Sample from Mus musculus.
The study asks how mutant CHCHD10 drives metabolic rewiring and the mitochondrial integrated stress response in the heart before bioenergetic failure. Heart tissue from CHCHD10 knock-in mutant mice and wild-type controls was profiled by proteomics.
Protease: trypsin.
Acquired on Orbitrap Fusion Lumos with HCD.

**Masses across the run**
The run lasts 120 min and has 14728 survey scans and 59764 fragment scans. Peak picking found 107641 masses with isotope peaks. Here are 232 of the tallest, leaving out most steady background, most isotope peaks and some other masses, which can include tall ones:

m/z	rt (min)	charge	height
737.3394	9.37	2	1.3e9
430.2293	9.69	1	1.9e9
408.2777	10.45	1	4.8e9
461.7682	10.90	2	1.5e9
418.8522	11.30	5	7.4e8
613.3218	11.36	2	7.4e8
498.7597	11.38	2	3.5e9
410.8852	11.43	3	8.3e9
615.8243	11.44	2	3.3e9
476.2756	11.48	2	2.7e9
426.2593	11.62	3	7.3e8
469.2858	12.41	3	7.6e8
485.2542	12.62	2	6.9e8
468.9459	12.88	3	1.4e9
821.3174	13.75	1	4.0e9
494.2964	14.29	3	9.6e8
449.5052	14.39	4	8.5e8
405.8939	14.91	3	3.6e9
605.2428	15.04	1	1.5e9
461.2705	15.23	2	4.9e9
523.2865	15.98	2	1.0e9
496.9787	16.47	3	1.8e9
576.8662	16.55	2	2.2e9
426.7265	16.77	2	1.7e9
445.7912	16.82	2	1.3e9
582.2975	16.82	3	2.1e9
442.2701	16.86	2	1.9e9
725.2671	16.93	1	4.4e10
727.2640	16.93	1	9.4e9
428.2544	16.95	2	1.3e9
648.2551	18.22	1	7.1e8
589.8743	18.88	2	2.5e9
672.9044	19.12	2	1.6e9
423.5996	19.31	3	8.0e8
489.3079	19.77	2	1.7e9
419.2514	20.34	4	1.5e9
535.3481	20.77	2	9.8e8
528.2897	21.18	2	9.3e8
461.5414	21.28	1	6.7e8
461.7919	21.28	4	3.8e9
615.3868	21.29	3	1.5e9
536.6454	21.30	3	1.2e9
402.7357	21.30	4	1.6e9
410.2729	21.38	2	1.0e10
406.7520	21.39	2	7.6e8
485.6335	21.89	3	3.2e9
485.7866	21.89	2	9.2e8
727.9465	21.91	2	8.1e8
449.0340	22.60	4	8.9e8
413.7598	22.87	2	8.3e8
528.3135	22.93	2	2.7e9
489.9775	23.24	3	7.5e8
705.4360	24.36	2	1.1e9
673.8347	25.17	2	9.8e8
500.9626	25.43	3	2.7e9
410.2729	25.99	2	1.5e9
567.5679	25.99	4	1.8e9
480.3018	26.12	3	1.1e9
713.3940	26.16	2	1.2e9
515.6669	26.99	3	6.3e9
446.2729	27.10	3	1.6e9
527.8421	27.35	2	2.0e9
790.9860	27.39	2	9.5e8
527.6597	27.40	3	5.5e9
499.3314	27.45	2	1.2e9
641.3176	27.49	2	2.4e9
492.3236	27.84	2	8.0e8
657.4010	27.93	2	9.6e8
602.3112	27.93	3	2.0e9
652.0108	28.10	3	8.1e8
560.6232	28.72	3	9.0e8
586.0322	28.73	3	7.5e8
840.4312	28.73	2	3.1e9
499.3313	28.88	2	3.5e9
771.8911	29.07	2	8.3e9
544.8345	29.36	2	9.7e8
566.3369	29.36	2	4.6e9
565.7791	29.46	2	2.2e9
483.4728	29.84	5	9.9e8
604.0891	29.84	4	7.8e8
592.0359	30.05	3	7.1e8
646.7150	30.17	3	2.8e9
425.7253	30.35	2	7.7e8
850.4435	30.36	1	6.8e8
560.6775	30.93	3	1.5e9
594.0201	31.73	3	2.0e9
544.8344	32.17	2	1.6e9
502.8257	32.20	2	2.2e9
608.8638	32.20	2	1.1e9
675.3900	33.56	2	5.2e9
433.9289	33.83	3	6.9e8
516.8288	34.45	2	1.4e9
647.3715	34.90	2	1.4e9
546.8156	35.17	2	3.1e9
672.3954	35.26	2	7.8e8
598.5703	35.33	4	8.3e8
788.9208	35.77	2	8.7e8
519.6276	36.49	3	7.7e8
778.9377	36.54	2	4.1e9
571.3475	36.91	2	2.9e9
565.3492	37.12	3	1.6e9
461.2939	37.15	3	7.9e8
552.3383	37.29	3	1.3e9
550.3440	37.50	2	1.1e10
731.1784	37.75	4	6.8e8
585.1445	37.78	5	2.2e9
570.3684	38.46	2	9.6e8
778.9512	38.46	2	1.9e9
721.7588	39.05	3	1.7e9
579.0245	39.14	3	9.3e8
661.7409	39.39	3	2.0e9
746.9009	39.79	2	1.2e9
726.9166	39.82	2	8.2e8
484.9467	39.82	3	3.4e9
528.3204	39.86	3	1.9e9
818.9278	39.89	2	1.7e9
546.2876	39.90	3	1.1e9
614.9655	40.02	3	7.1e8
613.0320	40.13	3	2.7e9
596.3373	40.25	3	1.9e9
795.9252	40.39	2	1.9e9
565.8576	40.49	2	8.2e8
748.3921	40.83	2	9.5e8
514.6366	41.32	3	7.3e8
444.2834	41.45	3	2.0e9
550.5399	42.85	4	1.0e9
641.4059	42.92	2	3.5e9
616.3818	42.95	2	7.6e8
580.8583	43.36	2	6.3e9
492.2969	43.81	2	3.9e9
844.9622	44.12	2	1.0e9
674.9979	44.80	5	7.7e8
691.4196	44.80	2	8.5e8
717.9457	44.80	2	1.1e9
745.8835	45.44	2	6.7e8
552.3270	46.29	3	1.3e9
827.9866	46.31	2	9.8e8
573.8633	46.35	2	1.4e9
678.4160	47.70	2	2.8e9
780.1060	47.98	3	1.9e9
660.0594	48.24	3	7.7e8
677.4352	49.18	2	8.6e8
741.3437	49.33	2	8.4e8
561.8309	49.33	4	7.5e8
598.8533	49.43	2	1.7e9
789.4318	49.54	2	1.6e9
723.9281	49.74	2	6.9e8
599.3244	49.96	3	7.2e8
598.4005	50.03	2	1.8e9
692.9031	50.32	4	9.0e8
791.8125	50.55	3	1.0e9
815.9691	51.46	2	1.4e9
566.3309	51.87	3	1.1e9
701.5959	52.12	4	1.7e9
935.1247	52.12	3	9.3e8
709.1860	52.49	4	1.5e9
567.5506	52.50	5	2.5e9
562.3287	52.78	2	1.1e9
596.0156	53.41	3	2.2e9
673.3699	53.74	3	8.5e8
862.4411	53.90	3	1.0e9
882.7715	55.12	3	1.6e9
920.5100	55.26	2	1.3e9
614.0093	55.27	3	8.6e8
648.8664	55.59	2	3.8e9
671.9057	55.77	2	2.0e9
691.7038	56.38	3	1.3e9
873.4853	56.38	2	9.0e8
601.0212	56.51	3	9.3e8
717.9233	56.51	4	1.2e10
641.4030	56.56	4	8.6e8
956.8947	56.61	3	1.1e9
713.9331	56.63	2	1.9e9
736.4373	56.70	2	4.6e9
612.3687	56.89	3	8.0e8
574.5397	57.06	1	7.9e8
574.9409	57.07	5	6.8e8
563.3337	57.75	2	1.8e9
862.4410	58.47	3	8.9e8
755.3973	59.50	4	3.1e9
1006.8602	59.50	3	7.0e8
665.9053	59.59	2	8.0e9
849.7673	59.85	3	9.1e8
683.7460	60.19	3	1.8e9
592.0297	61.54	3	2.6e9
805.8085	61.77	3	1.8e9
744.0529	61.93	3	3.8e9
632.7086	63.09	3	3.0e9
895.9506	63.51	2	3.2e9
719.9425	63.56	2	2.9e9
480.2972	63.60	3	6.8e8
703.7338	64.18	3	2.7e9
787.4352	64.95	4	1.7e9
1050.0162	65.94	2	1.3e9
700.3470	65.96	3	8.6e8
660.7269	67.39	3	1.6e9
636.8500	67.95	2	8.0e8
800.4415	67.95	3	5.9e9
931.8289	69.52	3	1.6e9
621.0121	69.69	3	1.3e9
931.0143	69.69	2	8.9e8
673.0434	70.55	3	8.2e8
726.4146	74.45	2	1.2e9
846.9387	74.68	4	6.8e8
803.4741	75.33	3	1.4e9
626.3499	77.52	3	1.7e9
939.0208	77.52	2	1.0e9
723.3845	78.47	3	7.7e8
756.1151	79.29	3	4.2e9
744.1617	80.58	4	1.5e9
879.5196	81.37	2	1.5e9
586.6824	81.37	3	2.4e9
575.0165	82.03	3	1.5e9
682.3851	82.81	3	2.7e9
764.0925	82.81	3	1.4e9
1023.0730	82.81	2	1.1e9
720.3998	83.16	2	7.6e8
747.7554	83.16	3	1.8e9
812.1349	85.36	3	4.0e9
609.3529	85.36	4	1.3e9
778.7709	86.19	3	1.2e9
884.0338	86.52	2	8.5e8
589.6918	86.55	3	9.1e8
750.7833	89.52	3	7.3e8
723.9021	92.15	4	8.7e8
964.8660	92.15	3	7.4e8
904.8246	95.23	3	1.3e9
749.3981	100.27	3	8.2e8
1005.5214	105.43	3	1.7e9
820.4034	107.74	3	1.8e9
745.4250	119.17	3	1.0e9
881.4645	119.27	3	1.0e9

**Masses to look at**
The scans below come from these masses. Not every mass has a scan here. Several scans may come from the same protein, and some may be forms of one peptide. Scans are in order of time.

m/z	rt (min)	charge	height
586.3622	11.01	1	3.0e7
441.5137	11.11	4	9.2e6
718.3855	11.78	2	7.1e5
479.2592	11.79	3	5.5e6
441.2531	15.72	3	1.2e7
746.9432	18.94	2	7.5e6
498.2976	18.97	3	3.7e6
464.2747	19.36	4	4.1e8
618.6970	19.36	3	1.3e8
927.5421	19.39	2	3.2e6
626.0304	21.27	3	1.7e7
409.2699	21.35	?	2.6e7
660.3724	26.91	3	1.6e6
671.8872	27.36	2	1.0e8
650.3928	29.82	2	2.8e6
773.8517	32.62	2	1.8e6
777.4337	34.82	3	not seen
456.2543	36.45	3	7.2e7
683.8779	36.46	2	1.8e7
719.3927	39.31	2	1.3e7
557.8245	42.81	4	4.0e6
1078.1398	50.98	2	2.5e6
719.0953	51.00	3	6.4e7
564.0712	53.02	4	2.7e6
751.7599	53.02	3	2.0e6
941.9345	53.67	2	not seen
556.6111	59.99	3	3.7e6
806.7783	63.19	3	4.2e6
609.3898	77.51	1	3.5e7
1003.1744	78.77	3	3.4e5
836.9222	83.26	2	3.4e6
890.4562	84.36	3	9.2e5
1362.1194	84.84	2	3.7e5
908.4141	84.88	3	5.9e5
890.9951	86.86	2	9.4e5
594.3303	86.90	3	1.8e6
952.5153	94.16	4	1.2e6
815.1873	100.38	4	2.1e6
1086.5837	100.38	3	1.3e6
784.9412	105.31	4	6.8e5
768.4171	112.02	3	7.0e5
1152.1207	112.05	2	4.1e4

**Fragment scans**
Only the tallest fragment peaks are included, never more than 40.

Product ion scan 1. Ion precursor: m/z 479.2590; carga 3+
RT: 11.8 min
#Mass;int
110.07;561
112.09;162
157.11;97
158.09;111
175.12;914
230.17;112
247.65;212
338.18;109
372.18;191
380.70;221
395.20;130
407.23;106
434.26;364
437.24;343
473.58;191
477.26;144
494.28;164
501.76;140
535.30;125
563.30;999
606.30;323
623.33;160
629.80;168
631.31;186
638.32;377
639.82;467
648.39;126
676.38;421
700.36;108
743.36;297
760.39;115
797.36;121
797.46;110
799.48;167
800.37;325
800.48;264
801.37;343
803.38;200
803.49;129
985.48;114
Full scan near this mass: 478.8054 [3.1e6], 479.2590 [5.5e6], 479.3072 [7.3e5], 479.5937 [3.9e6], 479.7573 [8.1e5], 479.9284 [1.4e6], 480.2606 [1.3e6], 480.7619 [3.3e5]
Proposed peptides:
#1 (tmtpro)-EEIHEYRR (confidence 99%)
Source protein: Alpha-internexin (Ina, P46660)
Peak assignments: 110.07 (imm. H), 112.09 (imm. R-NH3), 157.11 (y1-H2O+), 158.09 (y1-NH3+), 175.12 (y1+), 247.65 (y3++), 372.18 (y5-NH3++), 380.70 (y5++), 407.23 (b4++), 434.26 (b1+), 437.24 (y6++), 473.58 (prec-NH3+++), 477.26 (y3-NH3+), 494.28 (y3+), 501.76 (y7++), 535.30 (a2+), 563.30 (b2+), 606.30 (y4-NH3+), 623.33 (y4+), 648.39 (a3+), 676.38 (b3+), 743.36 (y5-NH3+), 760.39 (y5+), 985.48 (y7-NH3+)

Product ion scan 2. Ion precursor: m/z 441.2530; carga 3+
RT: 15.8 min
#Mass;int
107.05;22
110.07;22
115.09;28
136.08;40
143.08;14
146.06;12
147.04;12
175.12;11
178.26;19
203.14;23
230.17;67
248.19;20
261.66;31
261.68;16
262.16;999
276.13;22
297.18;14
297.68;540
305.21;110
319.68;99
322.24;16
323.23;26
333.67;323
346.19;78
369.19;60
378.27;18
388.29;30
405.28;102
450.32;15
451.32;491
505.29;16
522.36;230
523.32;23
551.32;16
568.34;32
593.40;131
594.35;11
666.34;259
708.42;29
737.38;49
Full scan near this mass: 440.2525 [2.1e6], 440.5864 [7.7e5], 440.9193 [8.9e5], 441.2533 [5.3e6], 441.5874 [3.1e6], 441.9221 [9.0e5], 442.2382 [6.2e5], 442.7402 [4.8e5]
Proposed peptides:
#1 (tmtpro)-AFADPEVLR (confidence 90%)
Source protein: Ankyrin repeat domain-containing protein 17 (Ankrd17, Q99NH0)
Peak assignments: 175.12 (y1+), 305.21 (whole tag), 523.32 (b2+), 594.35 (b3+)

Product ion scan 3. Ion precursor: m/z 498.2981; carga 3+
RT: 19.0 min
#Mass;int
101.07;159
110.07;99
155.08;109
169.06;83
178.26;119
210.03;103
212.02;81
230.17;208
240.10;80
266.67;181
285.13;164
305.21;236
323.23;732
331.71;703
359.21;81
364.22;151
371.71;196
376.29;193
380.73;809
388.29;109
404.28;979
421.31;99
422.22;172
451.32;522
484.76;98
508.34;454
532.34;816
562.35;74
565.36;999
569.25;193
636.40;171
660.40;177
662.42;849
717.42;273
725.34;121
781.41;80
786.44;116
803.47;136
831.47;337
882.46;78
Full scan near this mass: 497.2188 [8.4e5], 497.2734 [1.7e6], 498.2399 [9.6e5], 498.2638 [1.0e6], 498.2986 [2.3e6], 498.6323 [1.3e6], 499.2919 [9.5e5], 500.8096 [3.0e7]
Proposed peptides:
#1 (tmtpro)-VQQGNPGGK(tmtpro) (confidence 99%)
Source protein: Lipoma-preferred partner homolog (Lpp, Q8BFW7)
Peak assignments: 101.07 (imm. Q), 155.08 (PG internal), 305.21 (whole tag), 331.71 (y4++), 376.29 (a1+), 404.28 (b1+), 451.32 (y1+), 508.34 (y2+), 532.34 (b2+), 565.36 (y3+), 660.40 (b3+), 662.42 (y4+), 717.42 (b4+), 803.47 (a5+), 831.47 (b5+)

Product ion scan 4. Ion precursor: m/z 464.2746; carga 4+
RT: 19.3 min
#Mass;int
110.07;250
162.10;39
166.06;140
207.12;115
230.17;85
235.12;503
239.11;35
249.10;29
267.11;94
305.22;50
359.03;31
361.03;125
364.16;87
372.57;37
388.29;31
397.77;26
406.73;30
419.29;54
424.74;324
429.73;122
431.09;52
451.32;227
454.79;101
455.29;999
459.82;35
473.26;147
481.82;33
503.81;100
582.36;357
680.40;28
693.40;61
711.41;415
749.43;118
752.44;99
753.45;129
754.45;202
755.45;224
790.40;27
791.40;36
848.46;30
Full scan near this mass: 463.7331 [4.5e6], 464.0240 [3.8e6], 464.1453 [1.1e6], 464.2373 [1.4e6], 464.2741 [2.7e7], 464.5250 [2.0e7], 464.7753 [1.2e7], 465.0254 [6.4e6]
Proposed peptides:
#1 (tmtpro)-K(tmtpro)GDPHEMK(tmtpro) (confidence 99%)
Source protein: NADH dehydrogenase [ubiquinone] 1 alpha subcomplex subunit 10, mitochondrial (Ndufa10, Q99LC3)
Peak assignments: 110.07 (imm. H), 207.12 (PH-CO internal), 235.12 (PH internal), 239.11 (HE-CO internal), 249.10 (HE-H2O internal), 267.11 (HE internal), 305.22 (whole tag), 364.16 (PHE internal), 397.77 (b2++), 424.74 (y4++), 451.32 (y1+), 455.29 (b3++), 473.26 (y5++), 503.81 (b4++), 582.36 (y2+), 693.40 (y3-H2O+), 711.41 (y3+), 848.46 (y4+)

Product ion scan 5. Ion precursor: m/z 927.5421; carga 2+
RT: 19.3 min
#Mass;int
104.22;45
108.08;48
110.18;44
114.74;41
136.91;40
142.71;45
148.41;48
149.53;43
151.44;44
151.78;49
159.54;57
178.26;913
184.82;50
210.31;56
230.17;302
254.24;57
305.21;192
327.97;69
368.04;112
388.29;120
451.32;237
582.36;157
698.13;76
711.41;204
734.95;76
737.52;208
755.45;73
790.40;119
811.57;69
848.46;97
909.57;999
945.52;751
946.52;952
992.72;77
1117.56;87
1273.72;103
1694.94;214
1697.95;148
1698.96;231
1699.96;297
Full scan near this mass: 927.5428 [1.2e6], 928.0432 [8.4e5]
Same neutral mass as scan 4, at another charge and at about the same time. Shared peaks include that scan's y1+, y2+, y3+ and y4+.
Proposed peptides:
#1 (tmtpro)-K(tmtpro)GDPHEMK(tmtpro) (confidence 99%)
Source protein: NADH dehydrogenase [ubiquinone] 1 alpha subcomplex subunit 10, mitochondrial (Ndufa10, Q99LC3)
Peak assignments: 305.21 (whole tag), 451.32 (y1+), 582.36 (y2+), 711.41 (y3+), 737.52 (b1+), 848.46 (y4+), 909.57 (b3+), 945.52 (y5+), 1117.56 (y7+)

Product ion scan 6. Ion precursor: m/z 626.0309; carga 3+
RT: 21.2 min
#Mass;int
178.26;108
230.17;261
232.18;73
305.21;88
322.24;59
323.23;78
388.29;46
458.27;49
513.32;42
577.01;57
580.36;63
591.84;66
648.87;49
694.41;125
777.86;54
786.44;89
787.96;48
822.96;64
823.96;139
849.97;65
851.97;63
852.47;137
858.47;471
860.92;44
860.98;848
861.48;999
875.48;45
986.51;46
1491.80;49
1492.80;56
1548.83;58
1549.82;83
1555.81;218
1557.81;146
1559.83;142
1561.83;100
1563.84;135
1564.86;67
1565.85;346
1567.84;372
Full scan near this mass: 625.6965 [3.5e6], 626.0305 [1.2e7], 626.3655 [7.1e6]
Proposed peptides:
#1 (tmtpro)-H(ox)K(tmtpro)YENK(tmtpro)E (confidence 40%)
#2 anything else (confidence 60%)
Source protein: Cytochrome b-c1 complex subunit 9 (Uqcr10, Q8R1I1), if the peptide is right
Peak assignments: 305.21 (whole tag), 458.27 (b1+), 580.36 (y2+), 591.84 (b4++), 648.87 (b5++), 694.41 (y3+), 986.51 (y5+)

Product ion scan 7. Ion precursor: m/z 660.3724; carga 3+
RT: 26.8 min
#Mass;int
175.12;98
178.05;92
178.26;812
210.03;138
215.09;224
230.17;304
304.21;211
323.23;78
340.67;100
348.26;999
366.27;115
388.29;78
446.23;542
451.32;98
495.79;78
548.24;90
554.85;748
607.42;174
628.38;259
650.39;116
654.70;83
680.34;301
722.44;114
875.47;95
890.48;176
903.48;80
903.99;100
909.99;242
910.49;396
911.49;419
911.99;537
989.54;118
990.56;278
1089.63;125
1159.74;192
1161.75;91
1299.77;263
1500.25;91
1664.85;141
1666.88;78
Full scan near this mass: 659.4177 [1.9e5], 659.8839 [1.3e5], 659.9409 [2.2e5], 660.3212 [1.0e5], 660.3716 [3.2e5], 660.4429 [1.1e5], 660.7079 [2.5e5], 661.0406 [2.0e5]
Proposed peptides:
#1 (tmtpro)-C(cam)SQPLVGPNDK(tmtpro)R (confidence 99%)
Source protein: Phosphatidylinositol-3-phosphate phosphatase MTMR1 (Mtmr1, Q9Z2C4)
Peak assignments: 175.12 (y1+), 304.21 (y2++), 495.79 (y6++), 607.42 (y2+), 650.39 (y9++), 654.70 (prec-NH3+++), 680.34 (b3+), 890.48 (b5+), 989.54 (b6+), 990.56 (y6+), 1089.63 (y7+), 1299.77 (y9+)

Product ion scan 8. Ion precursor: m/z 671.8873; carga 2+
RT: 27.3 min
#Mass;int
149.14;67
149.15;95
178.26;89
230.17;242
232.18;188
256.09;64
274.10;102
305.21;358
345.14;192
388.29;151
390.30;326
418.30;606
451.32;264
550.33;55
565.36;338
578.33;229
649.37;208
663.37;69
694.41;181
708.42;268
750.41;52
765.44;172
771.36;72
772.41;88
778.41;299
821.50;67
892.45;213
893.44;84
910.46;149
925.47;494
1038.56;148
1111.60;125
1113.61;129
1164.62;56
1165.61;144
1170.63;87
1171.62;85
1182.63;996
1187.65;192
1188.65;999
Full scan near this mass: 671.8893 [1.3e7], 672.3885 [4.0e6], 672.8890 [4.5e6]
Proposed peptides:
#1 (tmtpro)-LC(cam)AEGGK(tmtpro) (confidence 40%)
#2 (tmtpro)-C(cam)LAEGGK(tmtpro) (confidence 35%)
#3 anything else (confidence 25%)
Peak assignments, taking the likeliest candidate: 305.21 (whole tag), 390.30 (a1+), 418.30 (b1+), 451.32 (y1+), 550.33 (a2+), 565.36 (y3+), 578.33 (b2+), 649.37 (b3+), 663.37 (prec-NH3++), 694.41 (y4+), 750.41 (a4+), 765.44 (y5+), 778.41 (b4+), 892.45 (b6+), 925.47 (y6+)

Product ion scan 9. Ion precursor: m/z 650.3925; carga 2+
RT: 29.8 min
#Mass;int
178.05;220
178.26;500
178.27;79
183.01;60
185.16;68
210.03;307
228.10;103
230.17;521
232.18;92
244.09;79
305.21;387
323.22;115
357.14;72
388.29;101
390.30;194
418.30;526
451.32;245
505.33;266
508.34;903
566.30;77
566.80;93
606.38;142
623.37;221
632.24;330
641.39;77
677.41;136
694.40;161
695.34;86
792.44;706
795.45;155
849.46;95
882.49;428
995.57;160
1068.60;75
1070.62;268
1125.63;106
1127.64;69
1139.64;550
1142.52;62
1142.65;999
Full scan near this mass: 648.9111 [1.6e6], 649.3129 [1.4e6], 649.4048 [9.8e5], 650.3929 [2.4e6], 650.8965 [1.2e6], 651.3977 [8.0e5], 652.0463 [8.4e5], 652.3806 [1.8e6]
Proposed peptides:
#1 (tmtpro)-LSTADGK(tmtpro) (confidence 99%)
Source protein: Ankyrin repeat domain-containing protein 17 (Ankrd17, Q99NH0)
Peak assignments: 244.09 (ADG internal), 305.21 (whole tag), 390.30 (a1+), 418.30 (b1+), 451.32 (y1+), 505.33 (b2+), 508.34 (y2+), 606.38 (b3+), 623.37 (y3+), 641.39 (prec-H2O++), 677.41 (b4+), 694.40 (y4+), 792.44 (b5+), 795.45 (y5+), 849.46 (b6+), 882.49 (y6+)

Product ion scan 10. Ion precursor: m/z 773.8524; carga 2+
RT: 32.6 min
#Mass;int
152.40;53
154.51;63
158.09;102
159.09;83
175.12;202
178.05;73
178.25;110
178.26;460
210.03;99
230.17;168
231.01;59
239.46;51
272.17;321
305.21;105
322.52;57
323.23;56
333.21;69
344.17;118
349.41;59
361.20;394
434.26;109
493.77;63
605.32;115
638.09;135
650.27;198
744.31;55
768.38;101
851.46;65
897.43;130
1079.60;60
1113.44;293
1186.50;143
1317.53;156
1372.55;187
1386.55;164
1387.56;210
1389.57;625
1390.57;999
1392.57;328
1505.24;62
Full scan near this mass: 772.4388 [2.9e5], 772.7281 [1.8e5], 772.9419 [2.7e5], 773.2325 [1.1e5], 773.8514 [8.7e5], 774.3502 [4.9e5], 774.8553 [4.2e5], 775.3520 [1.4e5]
Proposed peptides:
#1 (tmtpro)-ENGYEC(cam)EWR (confidence 99%)
Source protein: von Willebrand factor (Vwf, Q8CIZ8)
Peak assignments: 158.09 (y1-NH3+), 159.09 (imm. W), 175.12 (y1+), 305.21 (whole tag), 344.17 (y2-NH3+), 361.20 (y2+), 434.26 (b1+), 605.32 (b3+), 650.27 (y4+), 768.38 (b4+), 897.43 (b5+), 1113.44 (y8+), 1186.50 (b7+)

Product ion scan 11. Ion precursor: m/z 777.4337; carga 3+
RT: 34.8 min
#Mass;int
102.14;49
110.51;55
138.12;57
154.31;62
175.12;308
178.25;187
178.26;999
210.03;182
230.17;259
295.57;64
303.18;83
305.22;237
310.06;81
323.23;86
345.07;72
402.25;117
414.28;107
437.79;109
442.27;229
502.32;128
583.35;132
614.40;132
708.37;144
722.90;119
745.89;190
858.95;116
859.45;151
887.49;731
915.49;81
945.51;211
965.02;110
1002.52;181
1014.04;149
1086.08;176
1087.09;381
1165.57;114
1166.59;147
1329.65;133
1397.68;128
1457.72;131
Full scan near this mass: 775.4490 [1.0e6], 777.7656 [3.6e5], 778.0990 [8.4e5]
Proposed peptides:
#1 (tmtpro)-HK(tmtpro)QYYDGSEIVVAGR (confidence 99%)
Source protein: Inter-alpha-trypsin inhibitor heavy chain H1 (Itih1, Q61702)
Peak assignments: 175.12 (y1+), 303.18 (y3+), 305.22 (whole tag), 402.25 (y4+), 414.28 (a1+), 437.79 (b2++), 442.27 (b1+), 583.35 (b4++), 614.40 (y6+), 858.95 (b9++), 859.45 (b9++ isotope), 887.49 (y9+), 915.49 (b10++), 965.02 (b11++), 1002.52 (y10+)

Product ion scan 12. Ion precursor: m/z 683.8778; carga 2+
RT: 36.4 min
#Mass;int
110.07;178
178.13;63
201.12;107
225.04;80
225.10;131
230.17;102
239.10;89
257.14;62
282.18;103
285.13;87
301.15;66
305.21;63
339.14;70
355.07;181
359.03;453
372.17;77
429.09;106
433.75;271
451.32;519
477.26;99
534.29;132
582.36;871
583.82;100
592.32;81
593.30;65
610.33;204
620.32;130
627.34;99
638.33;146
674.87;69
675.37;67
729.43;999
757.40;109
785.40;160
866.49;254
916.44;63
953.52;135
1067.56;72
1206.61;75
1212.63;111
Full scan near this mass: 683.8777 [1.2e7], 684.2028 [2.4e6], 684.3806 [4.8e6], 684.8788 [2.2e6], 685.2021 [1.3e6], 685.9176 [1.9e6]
Proposed peptides:
#1 LSVNSHFMK(tmtpro) (confidence 99%)
Source protein: Acyl carrier protein, mitochondrial (Ndufab1, Q9CR21)
Peak assignments: 110.07 (imm. H), 201.12 (b2+), 225.10 (SH internal), 257.14 (HF-CO internal), 282.18 (b3-H2O+), 285.13 (HF internal), 301.15 (SVN internal), 305.21 (whole tag), 339.14 (NSH internal), 372.17 (SHF internal), 433.75 (y4++), 451.32 (y1+), 477.26 (y5++), 534.29 (y6++), 582.36 (y2+), 583.82 (y7++), 610.33 (a6+), 620.32 (b6-H2O+), 627.34 (y8++), 638.33 (b6+), 674.87 (prec-H2O++), 675.37 (prec-NH3++), 729.43 (y3+), 757.40 (a7+), 785.40 (b7+), 866.49 (y4+), 916.44 (b8+), 953.52 (y5+), 1067.56 (y6+)

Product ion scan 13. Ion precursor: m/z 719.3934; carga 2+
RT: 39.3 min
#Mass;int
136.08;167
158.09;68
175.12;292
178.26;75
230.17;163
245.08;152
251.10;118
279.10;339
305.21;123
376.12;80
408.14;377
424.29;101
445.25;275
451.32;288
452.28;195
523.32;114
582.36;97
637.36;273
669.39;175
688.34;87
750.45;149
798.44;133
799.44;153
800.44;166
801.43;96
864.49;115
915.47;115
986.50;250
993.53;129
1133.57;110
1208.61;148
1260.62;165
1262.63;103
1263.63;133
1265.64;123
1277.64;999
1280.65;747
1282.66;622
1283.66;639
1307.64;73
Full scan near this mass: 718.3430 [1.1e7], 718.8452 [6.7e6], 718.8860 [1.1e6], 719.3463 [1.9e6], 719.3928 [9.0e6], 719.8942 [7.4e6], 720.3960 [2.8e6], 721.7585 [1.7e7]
Proposed peptides:
#1 (tmtpro)-FANLNEQAAR (confidence 99%)
Source protein: Alpha-internexin (Ina, P46660)
Peak assignments: 158.09 (y1-NH3+), 175.12 (y1+), 305.21 (whole tag), 424.29 (a1+), 445.25 (y4+), 452.28 (b1+), 523.32 (b2+), 637.36 (b3+), 688.34 (y6+), 750.45 (b4+), 801.43 (y7+), 864.49 (b5+), 915.47 (y8+), 986.50 (y9+), 993.53 (b6+)

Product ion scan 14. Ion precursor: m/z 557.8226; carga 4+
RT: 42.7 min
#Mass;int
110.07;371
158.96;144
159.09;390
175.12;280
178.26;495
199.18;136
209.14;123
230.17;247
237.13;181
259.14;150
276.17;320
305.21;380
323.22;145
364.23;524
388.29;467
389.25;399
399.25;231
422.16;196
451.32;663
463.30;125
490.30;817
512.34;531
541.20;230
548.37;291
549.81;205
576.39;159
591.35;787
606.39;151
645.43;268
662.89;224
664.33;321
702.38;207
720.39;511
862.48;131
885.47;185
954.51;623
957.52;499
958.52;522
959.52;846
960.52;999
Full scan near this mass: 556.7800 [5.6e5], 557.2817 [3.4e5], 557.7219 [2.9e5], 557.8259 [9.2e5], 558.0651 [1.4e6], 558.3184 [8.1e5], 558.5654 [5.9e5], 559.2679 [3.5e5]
Proposed peptides:
#1 LIHVQK(tmtpro)WNGQETTLTR (confidence 90%)
Source protein: Fatty acid-binding protein, heart (Fabp3, P11404)
Peak assignments: 110.07 (imm. H), 159.09 (imm. W), 175.12 (y1+), 199.18 (a2+), 259.14 (y2-NH3+), 276.17 (y2+), 305.21 (whole tag), 364.23 (b3+), 389.25 (y3+), 463.30 (b4+), 490.30 (y4+), 512.34 (b6++), 591.35 (y5+), 702.38 (y6-H2O+), 720.39 (y6+)

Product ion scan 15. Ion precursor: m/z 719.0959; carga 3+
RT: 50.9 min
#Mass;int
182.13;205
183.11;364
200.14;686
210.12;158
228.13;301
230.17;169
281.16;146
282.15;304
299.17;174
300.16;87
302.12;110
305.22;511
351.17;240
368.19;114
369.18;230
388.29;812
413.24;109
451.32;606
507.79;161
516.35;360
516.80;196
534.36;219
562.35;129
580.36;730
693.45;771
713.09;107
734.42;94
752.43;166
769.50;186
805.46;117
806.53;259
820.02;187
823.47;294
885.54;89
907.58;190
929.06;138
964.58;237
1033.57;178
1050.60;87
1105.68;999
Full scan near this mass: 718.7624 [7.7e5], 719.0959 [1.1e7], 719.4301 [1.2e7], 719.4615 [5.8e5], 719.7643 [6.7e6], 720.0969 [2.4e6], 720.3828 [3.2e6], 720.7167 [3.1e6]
Proposed peptides:
#1 QVASMTK(tmtpro)PTTIIEK(tmtpro) (confidence 99%)
Source protein: Fatty acid-binding protein, heart (Fabp3, P11404)
Peak assignments: 200.14 (a2+), 210.12 (b2-H2O+), 228.13 (b2+), 281.16 (b3-H2O+), 282.15 (b3-NH3+), 299.17 (b3+), 300.16 (PTT internal), 305.22 (whole tag), 368.19 (b4-H2O+), 369.18 (b4-NH3+), 413.24 (PTTI internal), 451.32 (y1+), 516.35 (TK(tmtpro)-H2O internal), 516.80 (b7-H2O++), 534.36 (TK(tmtpro) internal), 562.35 (y2-H2O+), 580.36 (y2+), 693.45 (y3+), 713.09 (prec-H2O+++), 752.43 (SMTK(tmtpro) internal), 769.50 (y8++), 806.53 (y4+), 820.02 (y9++), 885.54 (y10++), 907.58 (y5+), 929.06 (y11++), 964.58 (y12++), 1033.57 (b7-NH3+), 1050.60 (b7+), 1105.68 (y7+)

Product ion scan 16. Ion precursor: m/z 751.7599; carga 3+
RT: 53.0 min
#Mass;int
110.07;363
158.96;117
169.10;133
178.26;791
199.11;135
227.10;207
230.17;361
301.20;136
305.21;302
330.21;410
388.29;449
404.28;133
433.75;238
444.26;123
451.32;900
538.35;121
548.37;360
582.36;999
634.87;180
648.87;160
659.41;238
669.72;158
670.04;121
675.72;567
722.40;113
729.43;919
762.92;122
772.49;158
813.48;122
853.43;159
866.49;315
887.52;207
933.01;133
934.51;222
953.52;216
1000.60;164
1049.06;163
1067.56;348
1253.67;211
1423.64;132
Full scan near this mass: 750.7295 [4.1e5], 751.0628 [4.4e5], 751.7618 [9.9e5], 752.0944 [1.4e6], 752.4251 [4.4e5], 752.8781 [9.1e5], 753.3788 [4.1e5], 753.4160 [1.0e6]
Against scan 12, this peptide measures about 886.52 Da heavier. Recurring here: that scan's y1+, y2+, y3+, y4+, y4++, y5+ and y6+.
Proposed peptides:
#1 IDPEK(tmtpro)LSVNSHFMK(tmtpro) (confidence 99%)
Source protein: Acyl carrier protein, mitochondrial (Ndufab1, Q9CR21)
Peak assignments: 110.07 (imm. H), 199.11 (PE-CO internal), 227.10 (PE internal), 305.21 (whole tag), 433.75 (y4++), 444.26 (b5++), 451.32 (y1+), 582.36 (y2+), 659.41 (PEK(tmtpro) internal), 675.72 (y12+++), 729.43 (y3+), 762.92 (b11++), 772.49 (PEK(tmtpro)L internal), 866.49 (y4+), 887.52 (b5+), 953.52 (y5+), 1000.60 (b6+), 1067.56 (y6+), 1253.67 (y8+)

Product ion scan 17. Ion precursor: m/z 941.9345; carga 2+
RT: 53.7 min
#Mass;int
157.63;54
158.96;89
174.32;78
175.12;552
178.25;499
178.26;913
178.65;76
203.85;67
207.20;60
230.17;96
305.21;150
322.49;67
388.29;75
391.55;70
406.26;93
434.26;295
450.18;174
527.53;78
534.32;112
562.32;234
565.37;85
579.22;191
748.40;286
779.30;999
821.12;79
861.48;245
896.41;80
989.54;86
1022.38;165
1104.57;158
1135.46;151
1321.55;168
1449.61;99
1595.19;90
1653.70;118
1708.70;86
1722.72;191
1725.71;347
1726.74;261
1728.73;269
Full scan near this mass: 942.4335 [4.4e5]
Proposed peptides:
#1 (tmtpro)-EQWIQDAEEC(cam)DR (confidence 99%)
Source protein: Pre-mRNA-processing factor 6 (Prpf6, Q91YR7)
Peak assignments: 175.12 (y1+), 305.21 (whole tag), 406.26 (a1+), 434.26 (b1+), 450.18 (y3+), 534.32 (a2+), 562.32 (b2+), 579.22 (y4+), 748.40 (b3+), 779.30 (y6+), 861.48 (b4+), 989.54 (b5+), 1022.38 (y8+), 1104.57 (b6+), 1135.46 (y9+), 1321.55 (y10+), 1449.61 (y11+)

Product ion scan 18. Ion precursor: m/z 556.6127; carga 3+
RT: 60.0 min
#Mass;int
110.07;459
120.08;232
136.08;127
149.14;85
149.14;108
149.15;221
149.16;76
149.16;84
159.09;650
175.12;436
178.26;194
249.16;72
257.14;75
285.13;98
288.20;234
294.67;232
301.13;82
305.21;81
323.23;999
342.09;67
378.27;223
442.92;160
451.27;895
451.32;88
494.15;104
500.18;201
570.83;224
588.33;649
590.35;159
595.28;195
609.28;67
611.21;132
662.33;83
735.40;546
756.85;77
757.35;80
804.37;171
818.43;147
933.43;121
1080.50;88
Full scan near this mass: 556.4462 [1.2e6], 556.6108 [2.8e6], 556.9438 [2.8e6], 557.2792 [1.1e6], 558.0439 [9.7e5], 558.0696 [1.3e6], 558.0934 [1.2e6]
Proposed peptides:
#1 (tmtpro)-Q(-nh3)DDWTFHYLR (confidence 50%)
#2 anything else (confidence 50%)
Source protein: NADH dehydrogenase [ubiquinone] 1 alpha subcomplex subunit 10, mitochondrial (Ndufa10, Q99LC3), if the peptide is right
Peak assignments: 110.07 (imm. H), 120.08 (imm. F), 136.08 (imm. Y), 159.09 (imm. W), 175.12 (y1+), 257.14 (FH-CO internal), 285.13 (FH internal), 288.20 (y2+), 294.67 (y4++), 301.13 (HY internal), 305.21 (whole tag), 451.27 (y3+), 588.33 (y4+), 609.28 (b7++), 735.40 (y5+), 818.43 (y6-H2O+), 933.43 (b5+), 1080.50 (b6+)

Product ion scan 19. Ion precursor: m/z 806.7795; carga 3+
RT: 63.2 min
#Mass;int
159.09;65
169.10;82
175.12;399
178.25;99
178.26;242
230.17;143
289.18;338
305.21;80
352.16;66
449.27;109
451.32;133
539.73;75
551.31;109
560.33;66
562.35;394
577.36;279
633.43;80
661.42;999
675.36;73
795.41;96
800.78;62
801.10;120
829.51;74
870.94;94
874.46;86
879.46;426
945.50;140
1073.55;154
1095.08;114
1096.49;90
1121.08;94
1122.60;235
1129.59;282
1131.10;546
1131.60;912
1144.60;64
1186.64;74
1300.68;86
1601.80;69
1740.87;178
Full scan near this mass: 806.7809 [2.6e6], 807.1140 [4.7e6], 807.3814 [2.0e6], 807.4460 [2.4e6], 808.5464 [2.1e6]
Proposed peptides:
#1 (tmtpro)-GSLVPASNANLQAAQDFVRR (confidence 90%)
Source protein: Inter-alpha-trypsin inhibitor heavy chain H1 (Itih1, Q61702)
Peak assignments: 169.10 (PA internal), 175.12 (y1+), 289.18 (y4++), 305.21 (whole tag), 449.27 (b2+), 560.33 (y4-NH3+), 562.35 (b3+), 577.36 (y4+), 633.43 (a4+), 661.42 (b4+), 675.36 (y5-NH3+), 795.41 (y14++), 800.78 (prec-H2O+++), 801.10 (prec-NH3+++), 829.51 (b6+), 870.94 (y16-NH3++), 874.46 (y7-NH3+), 879.46 (y16++), 945.50 (y8-NH3+), 1073.55 (y9-NH3+), 1186.64 (y10-NH3+), 1300.68 (y11-NH3+), 1740.87 (y16-NH3+)

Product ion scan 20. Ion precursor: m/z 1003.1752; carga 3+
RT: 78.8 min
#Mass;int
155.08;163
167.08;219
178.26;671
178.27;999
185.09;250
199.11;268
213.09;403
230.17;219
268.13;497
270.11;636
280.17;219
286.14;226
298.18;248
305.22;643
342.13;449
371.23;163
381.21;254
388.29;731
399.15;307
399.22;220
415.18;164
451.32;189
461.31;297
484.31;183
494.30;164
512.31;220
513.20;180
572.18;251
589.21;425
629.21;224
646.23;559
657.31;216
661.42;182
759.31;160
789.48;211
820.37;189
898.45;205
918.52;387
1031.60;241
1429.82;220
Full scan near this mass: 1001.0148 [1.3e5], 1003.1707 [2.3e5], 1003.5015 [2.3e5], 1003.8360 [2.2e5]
Proposed peptides:
#1 TPSLLEQEVK(tmtpro)PSTELEYLGPDEND (confidence 90%)
Source protein: Solute carrier family 2, facilitated glucose transporter member 4 (Slc2a4, P14142)
Peak assignments: 199.11 (b2+), 268.13 (b3-H2O+), 270.11 (GPD internal), 280.17 (PSL-H2O internal), 286.14 (b3+), 298.18 (PSL internal), 305.22 (whole tag), 342.13 (PDE internal), 371.23 (a4+), 381.21 (b4-H2O+), 399.15 (GPDE internal), 399.22 (b4+), 415.18 (PSTE internal), 484.31 (a5+), 494.30 (b5-H2O+), 512.31 (b5+), 572.18 (y5-NH3+), 589.21 (y5+), 629.21 (y6-NH3+), 646.23 (y6+), 657.31 (PSTELE internal), 661.42 (EVK(tmtpro) internal), 759.31 (y7+), 789.48 (QEVK(tmtpro) internal), 898.45 (b8+), 1429.82 (b10+)

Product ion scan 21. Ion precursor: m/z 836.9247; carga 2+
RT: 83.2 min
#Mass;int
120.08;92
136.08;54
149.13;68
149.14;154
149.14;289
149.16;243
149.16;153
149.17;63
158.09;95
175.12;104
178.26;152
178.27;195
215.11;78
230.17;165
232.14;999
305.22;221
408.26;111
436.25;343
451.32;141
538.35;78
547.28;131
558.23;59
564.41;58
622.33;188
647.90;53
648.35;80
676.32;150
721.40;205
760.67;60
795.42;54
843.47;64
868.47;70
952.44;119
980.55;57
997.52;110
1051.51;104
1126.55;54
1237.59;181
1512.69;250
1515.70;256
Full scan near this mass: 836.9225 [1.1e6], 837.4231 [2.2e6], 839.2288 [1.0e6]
Proposed peptides:
#1 (tmtpro)-MWVFEETVN(deam)GR (confidence 99%)
Source protein: Glycerol-3-phosphate dehydrogenase 1-like protein (Gpd1l, Q3ULJ0)
Peak assignments: 120.08 (imm. F), 158.09 (y1-NH3+), 175.12 (y1+), 215.11 (y2-NH3+), 232.14 (y2+), 305.22 (whole tag), 408.26 (a1+), 436.25 (b1+), 547.28 (y5+), 622.33 (b2+), 676.32 (y6+), 721.40 (b3+), 868.47 (b4+), 952.44 (y8+), 997.52 (b5+), 1051.51 (y9+), 1126.55 (b6+), 1237.59 (y10+)

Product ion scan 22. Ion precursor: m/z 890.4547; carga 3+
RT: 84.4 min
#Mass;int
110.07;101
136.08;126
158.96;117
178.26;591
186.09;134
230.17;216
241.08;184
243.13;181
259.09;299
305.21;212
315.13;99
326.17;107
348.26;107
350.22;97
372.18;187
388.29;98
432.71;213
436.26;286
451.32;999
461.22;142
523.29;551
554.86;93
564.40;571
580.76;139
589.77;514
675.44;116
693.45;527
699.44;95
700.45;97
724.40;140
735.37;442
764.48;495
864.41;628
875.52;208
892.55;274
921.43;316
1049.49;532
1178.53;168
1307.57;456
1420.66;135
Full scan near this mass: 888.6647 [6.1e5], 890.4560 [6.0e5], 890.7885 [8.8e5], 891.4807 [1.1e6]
Proposed peptides:
#1 (tmtpro)-MSPDEGQEELEEVQAELK(tmtpro) (confidence 99%)
Source protein: Putative divalent cation/proton antiporter TMEM165 (Tmem165, P52875)
Peak assignments: 186.09 (GQ internal), 241.08 (EE-H2O internal), 243.13 (EL internal), 259.09 (EE internal), 305.21 (whole tag), 315.13 (EGQ internal), 372.18 (EEL internal), 436.26 (b1+), 451.32 (y1+), 523.29 (b2+), 564.40 (y2+), 675.44 (y3-H2O+), 693.45 (y3+), 735.37 (b4+), 764.48 (y4+), 864.41 (b5+), 875.52 (y5-NH3+), 892.55 (y5+), 921.43 (b6+), 1049.49 (b7+), 1178.53 (b8+), 1307.57 (b9+), 1420.66 (b10+)

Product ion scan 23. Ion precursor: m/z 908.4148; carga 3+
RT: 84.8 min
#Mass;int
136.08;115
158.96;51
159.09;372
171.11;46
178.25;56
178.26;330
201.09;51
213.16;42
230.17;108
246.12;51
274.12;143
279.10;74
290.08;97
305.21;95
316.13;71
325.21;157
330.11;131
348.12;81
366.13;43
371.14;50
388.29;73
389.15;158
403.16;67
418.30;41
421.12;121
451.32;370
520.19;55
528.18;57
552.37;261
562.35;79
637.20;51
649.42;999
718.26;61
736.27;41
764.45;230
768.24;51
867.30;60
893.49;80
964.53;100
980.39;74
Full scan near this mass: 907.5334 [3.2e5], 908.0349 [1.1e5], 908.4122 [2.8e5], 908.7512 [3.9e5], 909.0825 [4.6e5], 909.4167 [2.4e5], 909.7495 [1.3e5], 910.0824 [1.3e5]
Proposed peptides:
#1 MSEMC(cam)EVLVYDSWEAEDPTK(tmtpro) (confidence 99%)
Source protein: NADH dehydrogenase [ubiquinone] 1 alpha subcomplex subunit 10, mitochondrial (Ndufa10, Q99LC3)
Peak assignments: 136.08 (imm. Y), 159.09 (imm. W), 201.09 (EA internal), 213.16 (VL internal), 246.12 (SW-CO internal), 274.12 (SW internal), 279.10 (YD internal), 290.08 (C(cam)E internal), 305.21 (whole tag), 316.13 (WE internal), 325.21 (y3++), 330.11 (b3-H2O+), 348.12 (b3+), 366.13 (YDS internal), 371.14 (C(cam)EV-H2O internal), 389.15 (C(cam)EV internal), 403.16 (SWE internal), 421.12 (EMC(cam) internal), 451.32 (y1+), 520.19 (MC(cam)EV internal), 552.37 (y2+), 649.42 (y3+), 764.45 (y4+), 768.24 (b6+), 867.30 (b7+), 893.49 (y5+), 964.53 (y6+), 980.39 (b8+)

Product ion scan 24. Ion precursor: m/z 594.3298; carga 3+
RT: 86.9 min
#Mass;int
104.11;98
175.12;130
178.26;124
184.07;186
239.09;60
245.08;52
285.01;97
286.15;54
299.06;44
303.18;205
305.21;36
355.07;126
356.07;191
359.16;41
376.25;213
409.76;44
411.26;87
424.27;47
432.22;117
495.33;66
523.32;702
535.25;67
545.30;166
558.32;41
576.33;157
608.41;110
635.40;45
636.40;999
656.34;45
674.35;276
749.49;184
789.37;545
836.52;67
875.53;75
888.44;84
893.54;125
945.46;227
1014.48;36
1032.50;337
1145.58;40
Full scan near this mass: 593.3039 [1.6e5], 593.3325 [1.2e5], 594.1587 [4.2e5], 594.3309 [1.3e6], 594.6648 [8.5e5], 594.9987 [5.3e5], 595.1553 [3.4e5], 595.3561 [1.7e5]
Proposed peptides:
#1 (tmtpro)-AFLLSGVDELEQR (confidence 99%)
Source protein: von Willebrand factor (Vwf, Q8CIZ8)
Peak assignments: 175.12 (y1+), 245.08 (DE internal), 286.15 (y2-NH3+), 303.18 (y2+), 305.21 (whole tag), 359.16 (SGVD internal), 376.25 (b1+), 432.22 (y3+), 495.33 (a2+), 523.32 (b2+), 545.30 (y4+), 608.41 (a3+), 636.40 (b3+), 656.34 (y5-H2O+), 674.35 (y5+), 749.49 (b4+), 789.37 (y6+), 836.52 (b5+), 875.53 (b6-H2O+), 888.44 (y7+), 893.54 (b6+), 945.46 (y8+), 1014.48 (y9-H2O+), 1032.50 (y9+), 1145.58 (y10+)

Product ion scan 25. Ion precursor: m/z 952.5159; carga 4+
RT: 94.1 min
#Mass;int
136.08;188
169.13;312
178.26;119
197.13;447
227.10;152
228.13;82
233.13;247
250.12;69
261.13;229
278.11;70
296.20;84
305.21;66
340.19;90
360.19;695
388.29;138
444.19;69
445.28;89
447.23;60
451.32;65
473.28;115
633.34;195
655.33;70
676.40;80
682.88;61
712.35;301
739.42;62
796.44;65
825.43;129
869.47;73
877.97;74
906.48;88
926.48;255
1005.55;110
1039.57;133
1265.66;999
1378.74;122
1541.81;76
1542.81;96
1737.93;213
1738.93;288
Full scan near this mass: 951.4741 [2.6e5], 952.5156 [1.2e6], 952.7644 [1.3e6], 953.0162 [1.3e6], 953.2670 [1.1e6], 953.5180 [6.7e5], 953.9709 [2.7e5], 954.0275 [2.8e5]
Proposed peptides:
#1 M(ox)LVQDK(tmtpro)TEVLNYTTIPVYLPEITIGAHQGSR (confidence 99%)
Source protein: NADH dehydrogenase [ubiquinone] 1 alpha subcomplex subunit 10, mitochondrial (Ndufa10, Q99LC3)
Peak assignments: 136.08 (imm. Y), 197.13 (b2-CH4SO+), 227.10 (PE internal), 228.13 (VQ internal), 233.13 (a2+), 250.12 (NY-CO internal), 261.13 (b2+), 278.11 (NY internal), 296.20 (b3-CH4SO+), 305.21 (whole tag), 340.19 (LPE internal), 360.19 (b3+), 447.23 (y4+), 473.28 (IPVY internal), 633.34 (b8++), 655.33 (y6+), 676.40 (QDK(tmtpro) internal), 682.88 (b9++), 712.35 (y7+), 739.42 (b10++), 796.44 (b11++), 825.43 (y8+), 869.47 (y16++), 877.97 (b12++), 926.48 (y9+), 1039.57 (y10+), 1265.66 (b8+), 1378.74 (y13+), 1541.81 (y14+), 1542.81 (y14+ isotope), 1737.93 (y16+), 1738.93 (y16+ isotope)

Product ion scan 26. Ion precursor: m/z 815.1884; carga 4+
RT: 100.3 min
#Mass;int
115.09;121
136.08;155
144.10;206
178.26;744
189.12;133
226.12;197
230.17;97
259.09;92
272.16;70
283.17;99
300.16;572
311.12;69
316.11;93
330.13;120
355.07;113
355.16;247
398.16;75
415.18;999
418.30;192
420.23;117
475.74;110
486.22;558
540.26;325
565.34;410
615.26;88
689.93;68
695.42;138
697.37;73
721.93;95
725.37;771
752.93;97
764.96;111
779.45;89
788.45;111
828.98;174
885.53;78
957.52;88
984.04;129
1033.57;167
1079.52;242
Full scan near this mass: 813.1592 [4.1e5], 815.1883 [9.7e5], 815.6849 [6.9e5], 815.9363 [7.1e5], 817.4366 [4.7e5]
Proposed peptides:
#1 (tmtpro)-LM(ox)C(cam)PQEIVDYIADK(tmtpro)K(tmtpro)DVYE (confidence 99%)
Source protein: Acyl carrier protein, mitochondrial (Ndufab1, Q9CR21)
Peak assignments: 136.08 (imm. Y), 300.16 (IAD internal), 311.12 (y2+), 355.16 (PQE internal), 418.30 (b1+), 565.34 (b2+), 695.42 (y6++), 697.37 (a3+), 725.37 (b3+), 752.93 (y7++), 779.45 (y8-H2O++), 788.45 (y8++), 957.52 (y5+), 984.04 (y11++), 1033.57 (y12++), 1079.52 (b6+)

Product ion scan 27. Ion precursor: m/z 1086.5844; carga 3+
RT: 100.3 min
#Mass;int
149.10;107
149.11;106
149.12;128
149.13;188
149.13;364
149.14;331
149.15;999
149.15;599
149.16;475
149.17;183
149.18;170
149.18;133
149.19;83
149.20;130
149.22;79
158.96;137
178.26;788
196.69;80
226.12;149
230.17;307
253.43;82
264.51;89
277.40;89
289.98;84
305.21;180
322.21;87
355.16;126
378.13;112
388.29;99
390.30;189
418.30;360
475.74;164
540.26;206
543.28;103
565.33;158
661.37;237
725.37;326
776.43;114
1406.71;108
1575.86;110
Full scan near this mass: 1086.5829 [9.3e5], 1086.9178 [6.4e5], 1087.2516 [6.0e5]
Same neutral mass as scan 26, at another charge and at about the same time. Shared peaks include scan 26's b1+, b2+ and b3+.
Proposed peptides:
#1 (tmtpro)-LM(ox)C(cam)PQEIVDYIADK(tmtpro)K(tmtpro)DVYE (confidence 90%)
Source protein: Acyl carrier protein, mitochondrial (Ndufab1, Q9CR21)
Peak assignments: 305.21 (whole tag), 390.30 (a1+), 418.30 (b1+), 565.33 (b2+), 661.37 (b3-CH4SO+), 725.37 (b3+), 1406.71 (b9+), 1575.86 (y8+)

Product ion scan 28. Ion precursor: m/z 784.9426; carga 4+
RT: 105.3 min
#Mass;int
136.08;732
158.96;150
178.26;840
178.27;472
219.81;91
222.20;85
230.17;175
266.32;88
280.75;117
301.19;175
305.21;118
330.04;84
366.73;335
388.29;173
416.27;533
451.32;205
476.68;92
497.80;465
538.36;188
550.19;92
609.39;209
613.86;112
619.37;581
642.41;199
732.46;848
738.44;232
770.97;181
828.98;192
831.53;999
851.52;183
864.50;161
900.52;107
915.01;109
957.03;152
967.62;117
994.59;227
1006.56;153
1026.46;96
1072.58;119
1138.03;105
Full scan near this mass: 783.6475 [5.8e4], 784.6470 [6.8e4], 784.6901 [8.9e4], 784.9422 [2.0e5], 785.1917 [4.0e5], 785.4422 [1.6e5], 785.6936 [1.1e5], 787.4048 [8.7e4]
Proposed peptides:
#1 (tmtpro)-GVSAIVYMVDAADQEK(tmtpro)IEASK(tmtpro) (confidence 99%)
Source protein: ADP-ribosylation factor-like protein 8A (Arl8a, Q8VEH3)
Peak assignments: 136.08 (imm. Y), 305.21 (whole tag), 451.32 (y1+), 538.36 (y2+), 609.39 (y3+), 619.37 (b4+), 642.41 (y6++), 732.46 (b5+), 738.44 (y4+), 770.97 (y8++), 831.53 (b6+), 851.52 (y5+), 957.03 (y12++), 994.59 (b7+), 1006.56 (y13++)

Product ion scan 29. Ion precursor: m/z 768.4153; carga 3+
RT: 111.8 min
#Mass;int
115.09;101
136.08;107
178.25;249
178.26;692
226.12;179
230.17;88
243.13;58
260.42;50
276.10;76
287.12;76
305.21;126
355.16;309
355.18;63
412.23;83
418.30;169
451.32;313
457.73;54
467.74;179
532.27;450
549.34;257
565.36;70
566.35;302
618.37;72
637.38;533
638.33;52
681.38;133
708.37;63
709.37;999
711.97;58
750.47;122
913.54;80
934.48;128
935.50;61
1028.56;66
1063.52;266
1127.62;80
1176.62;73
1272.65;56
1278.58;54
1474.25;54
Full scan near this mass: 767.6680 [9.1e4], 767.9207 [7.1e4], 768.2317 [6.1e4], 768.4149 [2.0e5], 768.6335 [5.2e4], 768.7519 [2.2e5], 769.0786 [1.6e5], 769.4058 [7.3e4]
Proposed peptides:
#1 (tmtpro)-LMC(cam)PQEIVDYIADK(tmtpro) (confidence 99%)
Source protein: Acyl carrier protein, mitochondrial (Ndufab1, Q9CR21)
Peak assignments: 136.08 (imm. Y), 226.12 (PQ internal), 243.13 (EI internal), 305.21 (whole tag), 355.16 (PQE internal), 418.30 (b1+), 451.32 (y1+), 549.34 (b2+), 566.35 (y2+), 637.38 (y3+), 681.38 (a3+), 709.37 (b3+), 750.47 (y4+), 913.54 (y5+), 934.48 (b5+), 1028.56 (y6+), 1063.52 (b6+), 1127.62 (y7+), 1176.62 (b7+)

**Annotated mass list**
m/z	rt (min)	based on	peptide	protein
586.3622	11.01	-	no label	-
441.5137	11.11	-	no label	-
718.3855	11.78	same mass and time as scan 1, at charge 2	(tmtpro)-EEIHEYRR	Ina
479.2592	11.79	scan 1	(tmtpro)-EEIHEYRR	Ina
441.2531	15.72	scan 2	(tmtpro)-AFADPEVLR	Ankrd17
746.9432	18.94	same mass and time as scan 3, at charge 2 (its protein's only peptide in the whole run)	(tmtpro)-VQQGNPGGK(tmtpro)	Lpp (rests on one peptide)
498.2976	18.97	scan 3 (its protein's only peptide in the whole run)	(tmtpro)-VQQGNPGGK(tmtpro)	Lpp (rests on one peptide)
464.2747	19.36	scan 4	(tmtpro)-K(tmtpro)GDPHEMK(tmtpro)	Ndufa10
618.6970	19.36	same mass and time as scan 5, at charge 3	(tmtpro)-K(tmtpro)GDPHEMK(tmtpro)	Ndufa10
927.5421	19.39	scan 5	(tmtpro)-K(tmtpro)GDPHEMK(tmtpro)	Ndufa10
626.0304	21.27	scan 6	(tmtpro)-H(ox)K(tmtpro)YENK(tmtpro)E (only a guess)	Uqcr10, if the peptide is right
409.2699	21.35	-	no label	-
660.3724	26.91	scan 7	(tmtpro)-C(cam)SQPLVGPNDK(tmtpro)R	Mtmr1
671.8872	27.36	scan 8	(tmtpro)-LC(cam)AEGGK(tmtpro) (only a guess)	-
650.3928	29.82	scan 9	(tmtpro)-LSTADGK(tmtpro)	Ankrd17
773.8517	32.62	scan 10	(tmtpro)-ENGYEC(cam)EWR	Vwf
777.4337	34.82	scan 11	(tmtpro)-HK(tmtpro)QYYDGSEIVVAGR	Itih1
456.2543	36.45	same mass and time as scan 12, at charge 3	LSVNSHFMK(tmtpro)	Ndufab1
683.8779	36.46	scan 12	LSVNSHFMK(tmtpro)	Ndufab1
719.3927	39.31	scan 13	(tmtpro)-FANLNEQAAR	Ina
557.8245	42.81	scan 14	LIHVQK(tmtpro)WNGQETTLTR	Fabp3
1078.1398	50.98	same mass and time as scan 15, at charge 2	QVASMTK(tmtpro)PTTIIEK(tmtpro)	Fabp3
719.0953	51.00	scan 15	QVASMTK(tmtpro)PTTIIEK(tmtpro)	Fabp3
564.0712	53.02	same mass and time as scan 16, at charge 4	IDPEK(tmtpro)LSVNSHFMK(tmtpro)	Ndufab1
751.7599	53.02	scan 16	IDPEK(tmtpro)LSVNSHFMK(tmtpro)	Ndufab1
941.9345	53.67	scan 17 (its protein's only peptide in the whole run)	(tmtpro)-EQWIQDAEEC(cam)DR	Prpf6 (rests on one peptide)
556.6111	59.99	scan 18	(tmtpro)-Q(-nh3)DDWTFHYLR (only a guess)	Ndufa10, if the peptide is right
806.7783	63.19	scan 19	(tmtpro)-GSLVPASNANLQAAQDFVRR	Itih1
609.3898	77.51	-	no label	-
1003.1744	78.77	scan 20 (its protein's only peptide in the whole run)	TPSLLEQEVK(tmtpro)PSTELEYLGPDEND	Slc2a4 (rests on one peptide)
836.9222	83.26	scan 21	(tmtpro)-MWVFEETVN(deam)GR	Gpd1l
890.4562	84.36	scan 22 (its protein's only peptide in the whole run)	(tmtpro)-MSPDEGQEELEEVQAELK(tmtpro)	Tmem165 (rests on one peptide)
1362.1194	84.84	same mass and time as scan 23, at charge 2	MSEMC(cam)EVLVYDSWEAEDPTK(tmtpro)	Ndufa10
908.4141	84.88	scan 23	MSEMC(cam)EVLVYDSWEAEDPTK(tmtpro)	Ndufa10
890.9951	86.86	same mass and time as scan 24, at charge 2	(tmtpro)-AFLLSGVDELEQR	Vwf
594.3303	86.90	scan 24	(tmtpro)-AFLLSGVDELEQR	Vwf
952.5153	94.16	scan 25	M(ox)LVQDK(tmtpro)TEVLNYTTIPVYLPEITIGAHQGSR	Ndufa10
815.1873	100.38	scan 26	(tmtpro)-LM(ox)C(cam)PQEIVDYIADK(tmtpro)K(tmtpro)DVYE	Ndufab1
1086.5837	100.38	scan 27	(tmtpro)-LM(ox)C(cam)PQEIVDYIADK(tmtpro)K(tmtpro)DVYE	Ndufab1
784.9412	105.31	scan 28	(tmtpro)-GVSAIVYMVDAADQEK(tmtpro)IEASK(tmtpro)	Arl8a
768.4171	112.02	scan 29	(tmtpro)-LMC(cam)PQEIVDYIADK(tmtpro)	Ndufab1
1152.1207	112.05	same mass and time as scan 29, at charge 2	(tmtpro)-LMC(cam)PQEIVDYIADK(tmtpro)	Ndufab1

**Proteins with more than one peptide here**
- Scans 1 and 13: 2 peptides of Alpha-internexin (Ina, P46660). These scans cover residues 291-300 and 310-317 of its 501 residues.
- Scans 2 and 9: 2 peptides of Ankyrin repeat domain-containing protein 17 (Ankrd17, Q99NH0). These scans cover residues 183-198 of its 2603 residues.
- Scans 4, 5, 23 and 25: 3 peptides of NADH dehydrogenase [ubiquinone] 1 alpha subcomplex subunit 10, mitochondrial (Ndufa10, Q99LC3). These scans cover residues 221-228, 249-268 and 296-326 of its 355 residues. Scan 18 may belong here too.
- Scans 10 and 24: 2 peptides of von Willebrand factor (Vwf, Q8CIZ8). These scans cover residues 1137-1145 and 1437-1449 of its 2813 residues.
- Scans 11 and 19: 2 peptides of Inter-alpha-trypsin inhibitor heavy chain H1 (Itih1, Q61702). These scans cover residues 339-358 and 497-511 of its 907 residues.
- Scans 12, 16, 26, 27 and 29: 4 peptides of Acyl carrier protein, mitochondrial (Ndufab1, Q9CR21). These scans cover residues 93-106 and 138-156 of its 156 residues.
- Scans 14 and 15: 2 peptides of Fatty acid-binding protein, heart (Fabp3, P11404). These scans cover residues 32-45 and 92-107 of its 133 residues.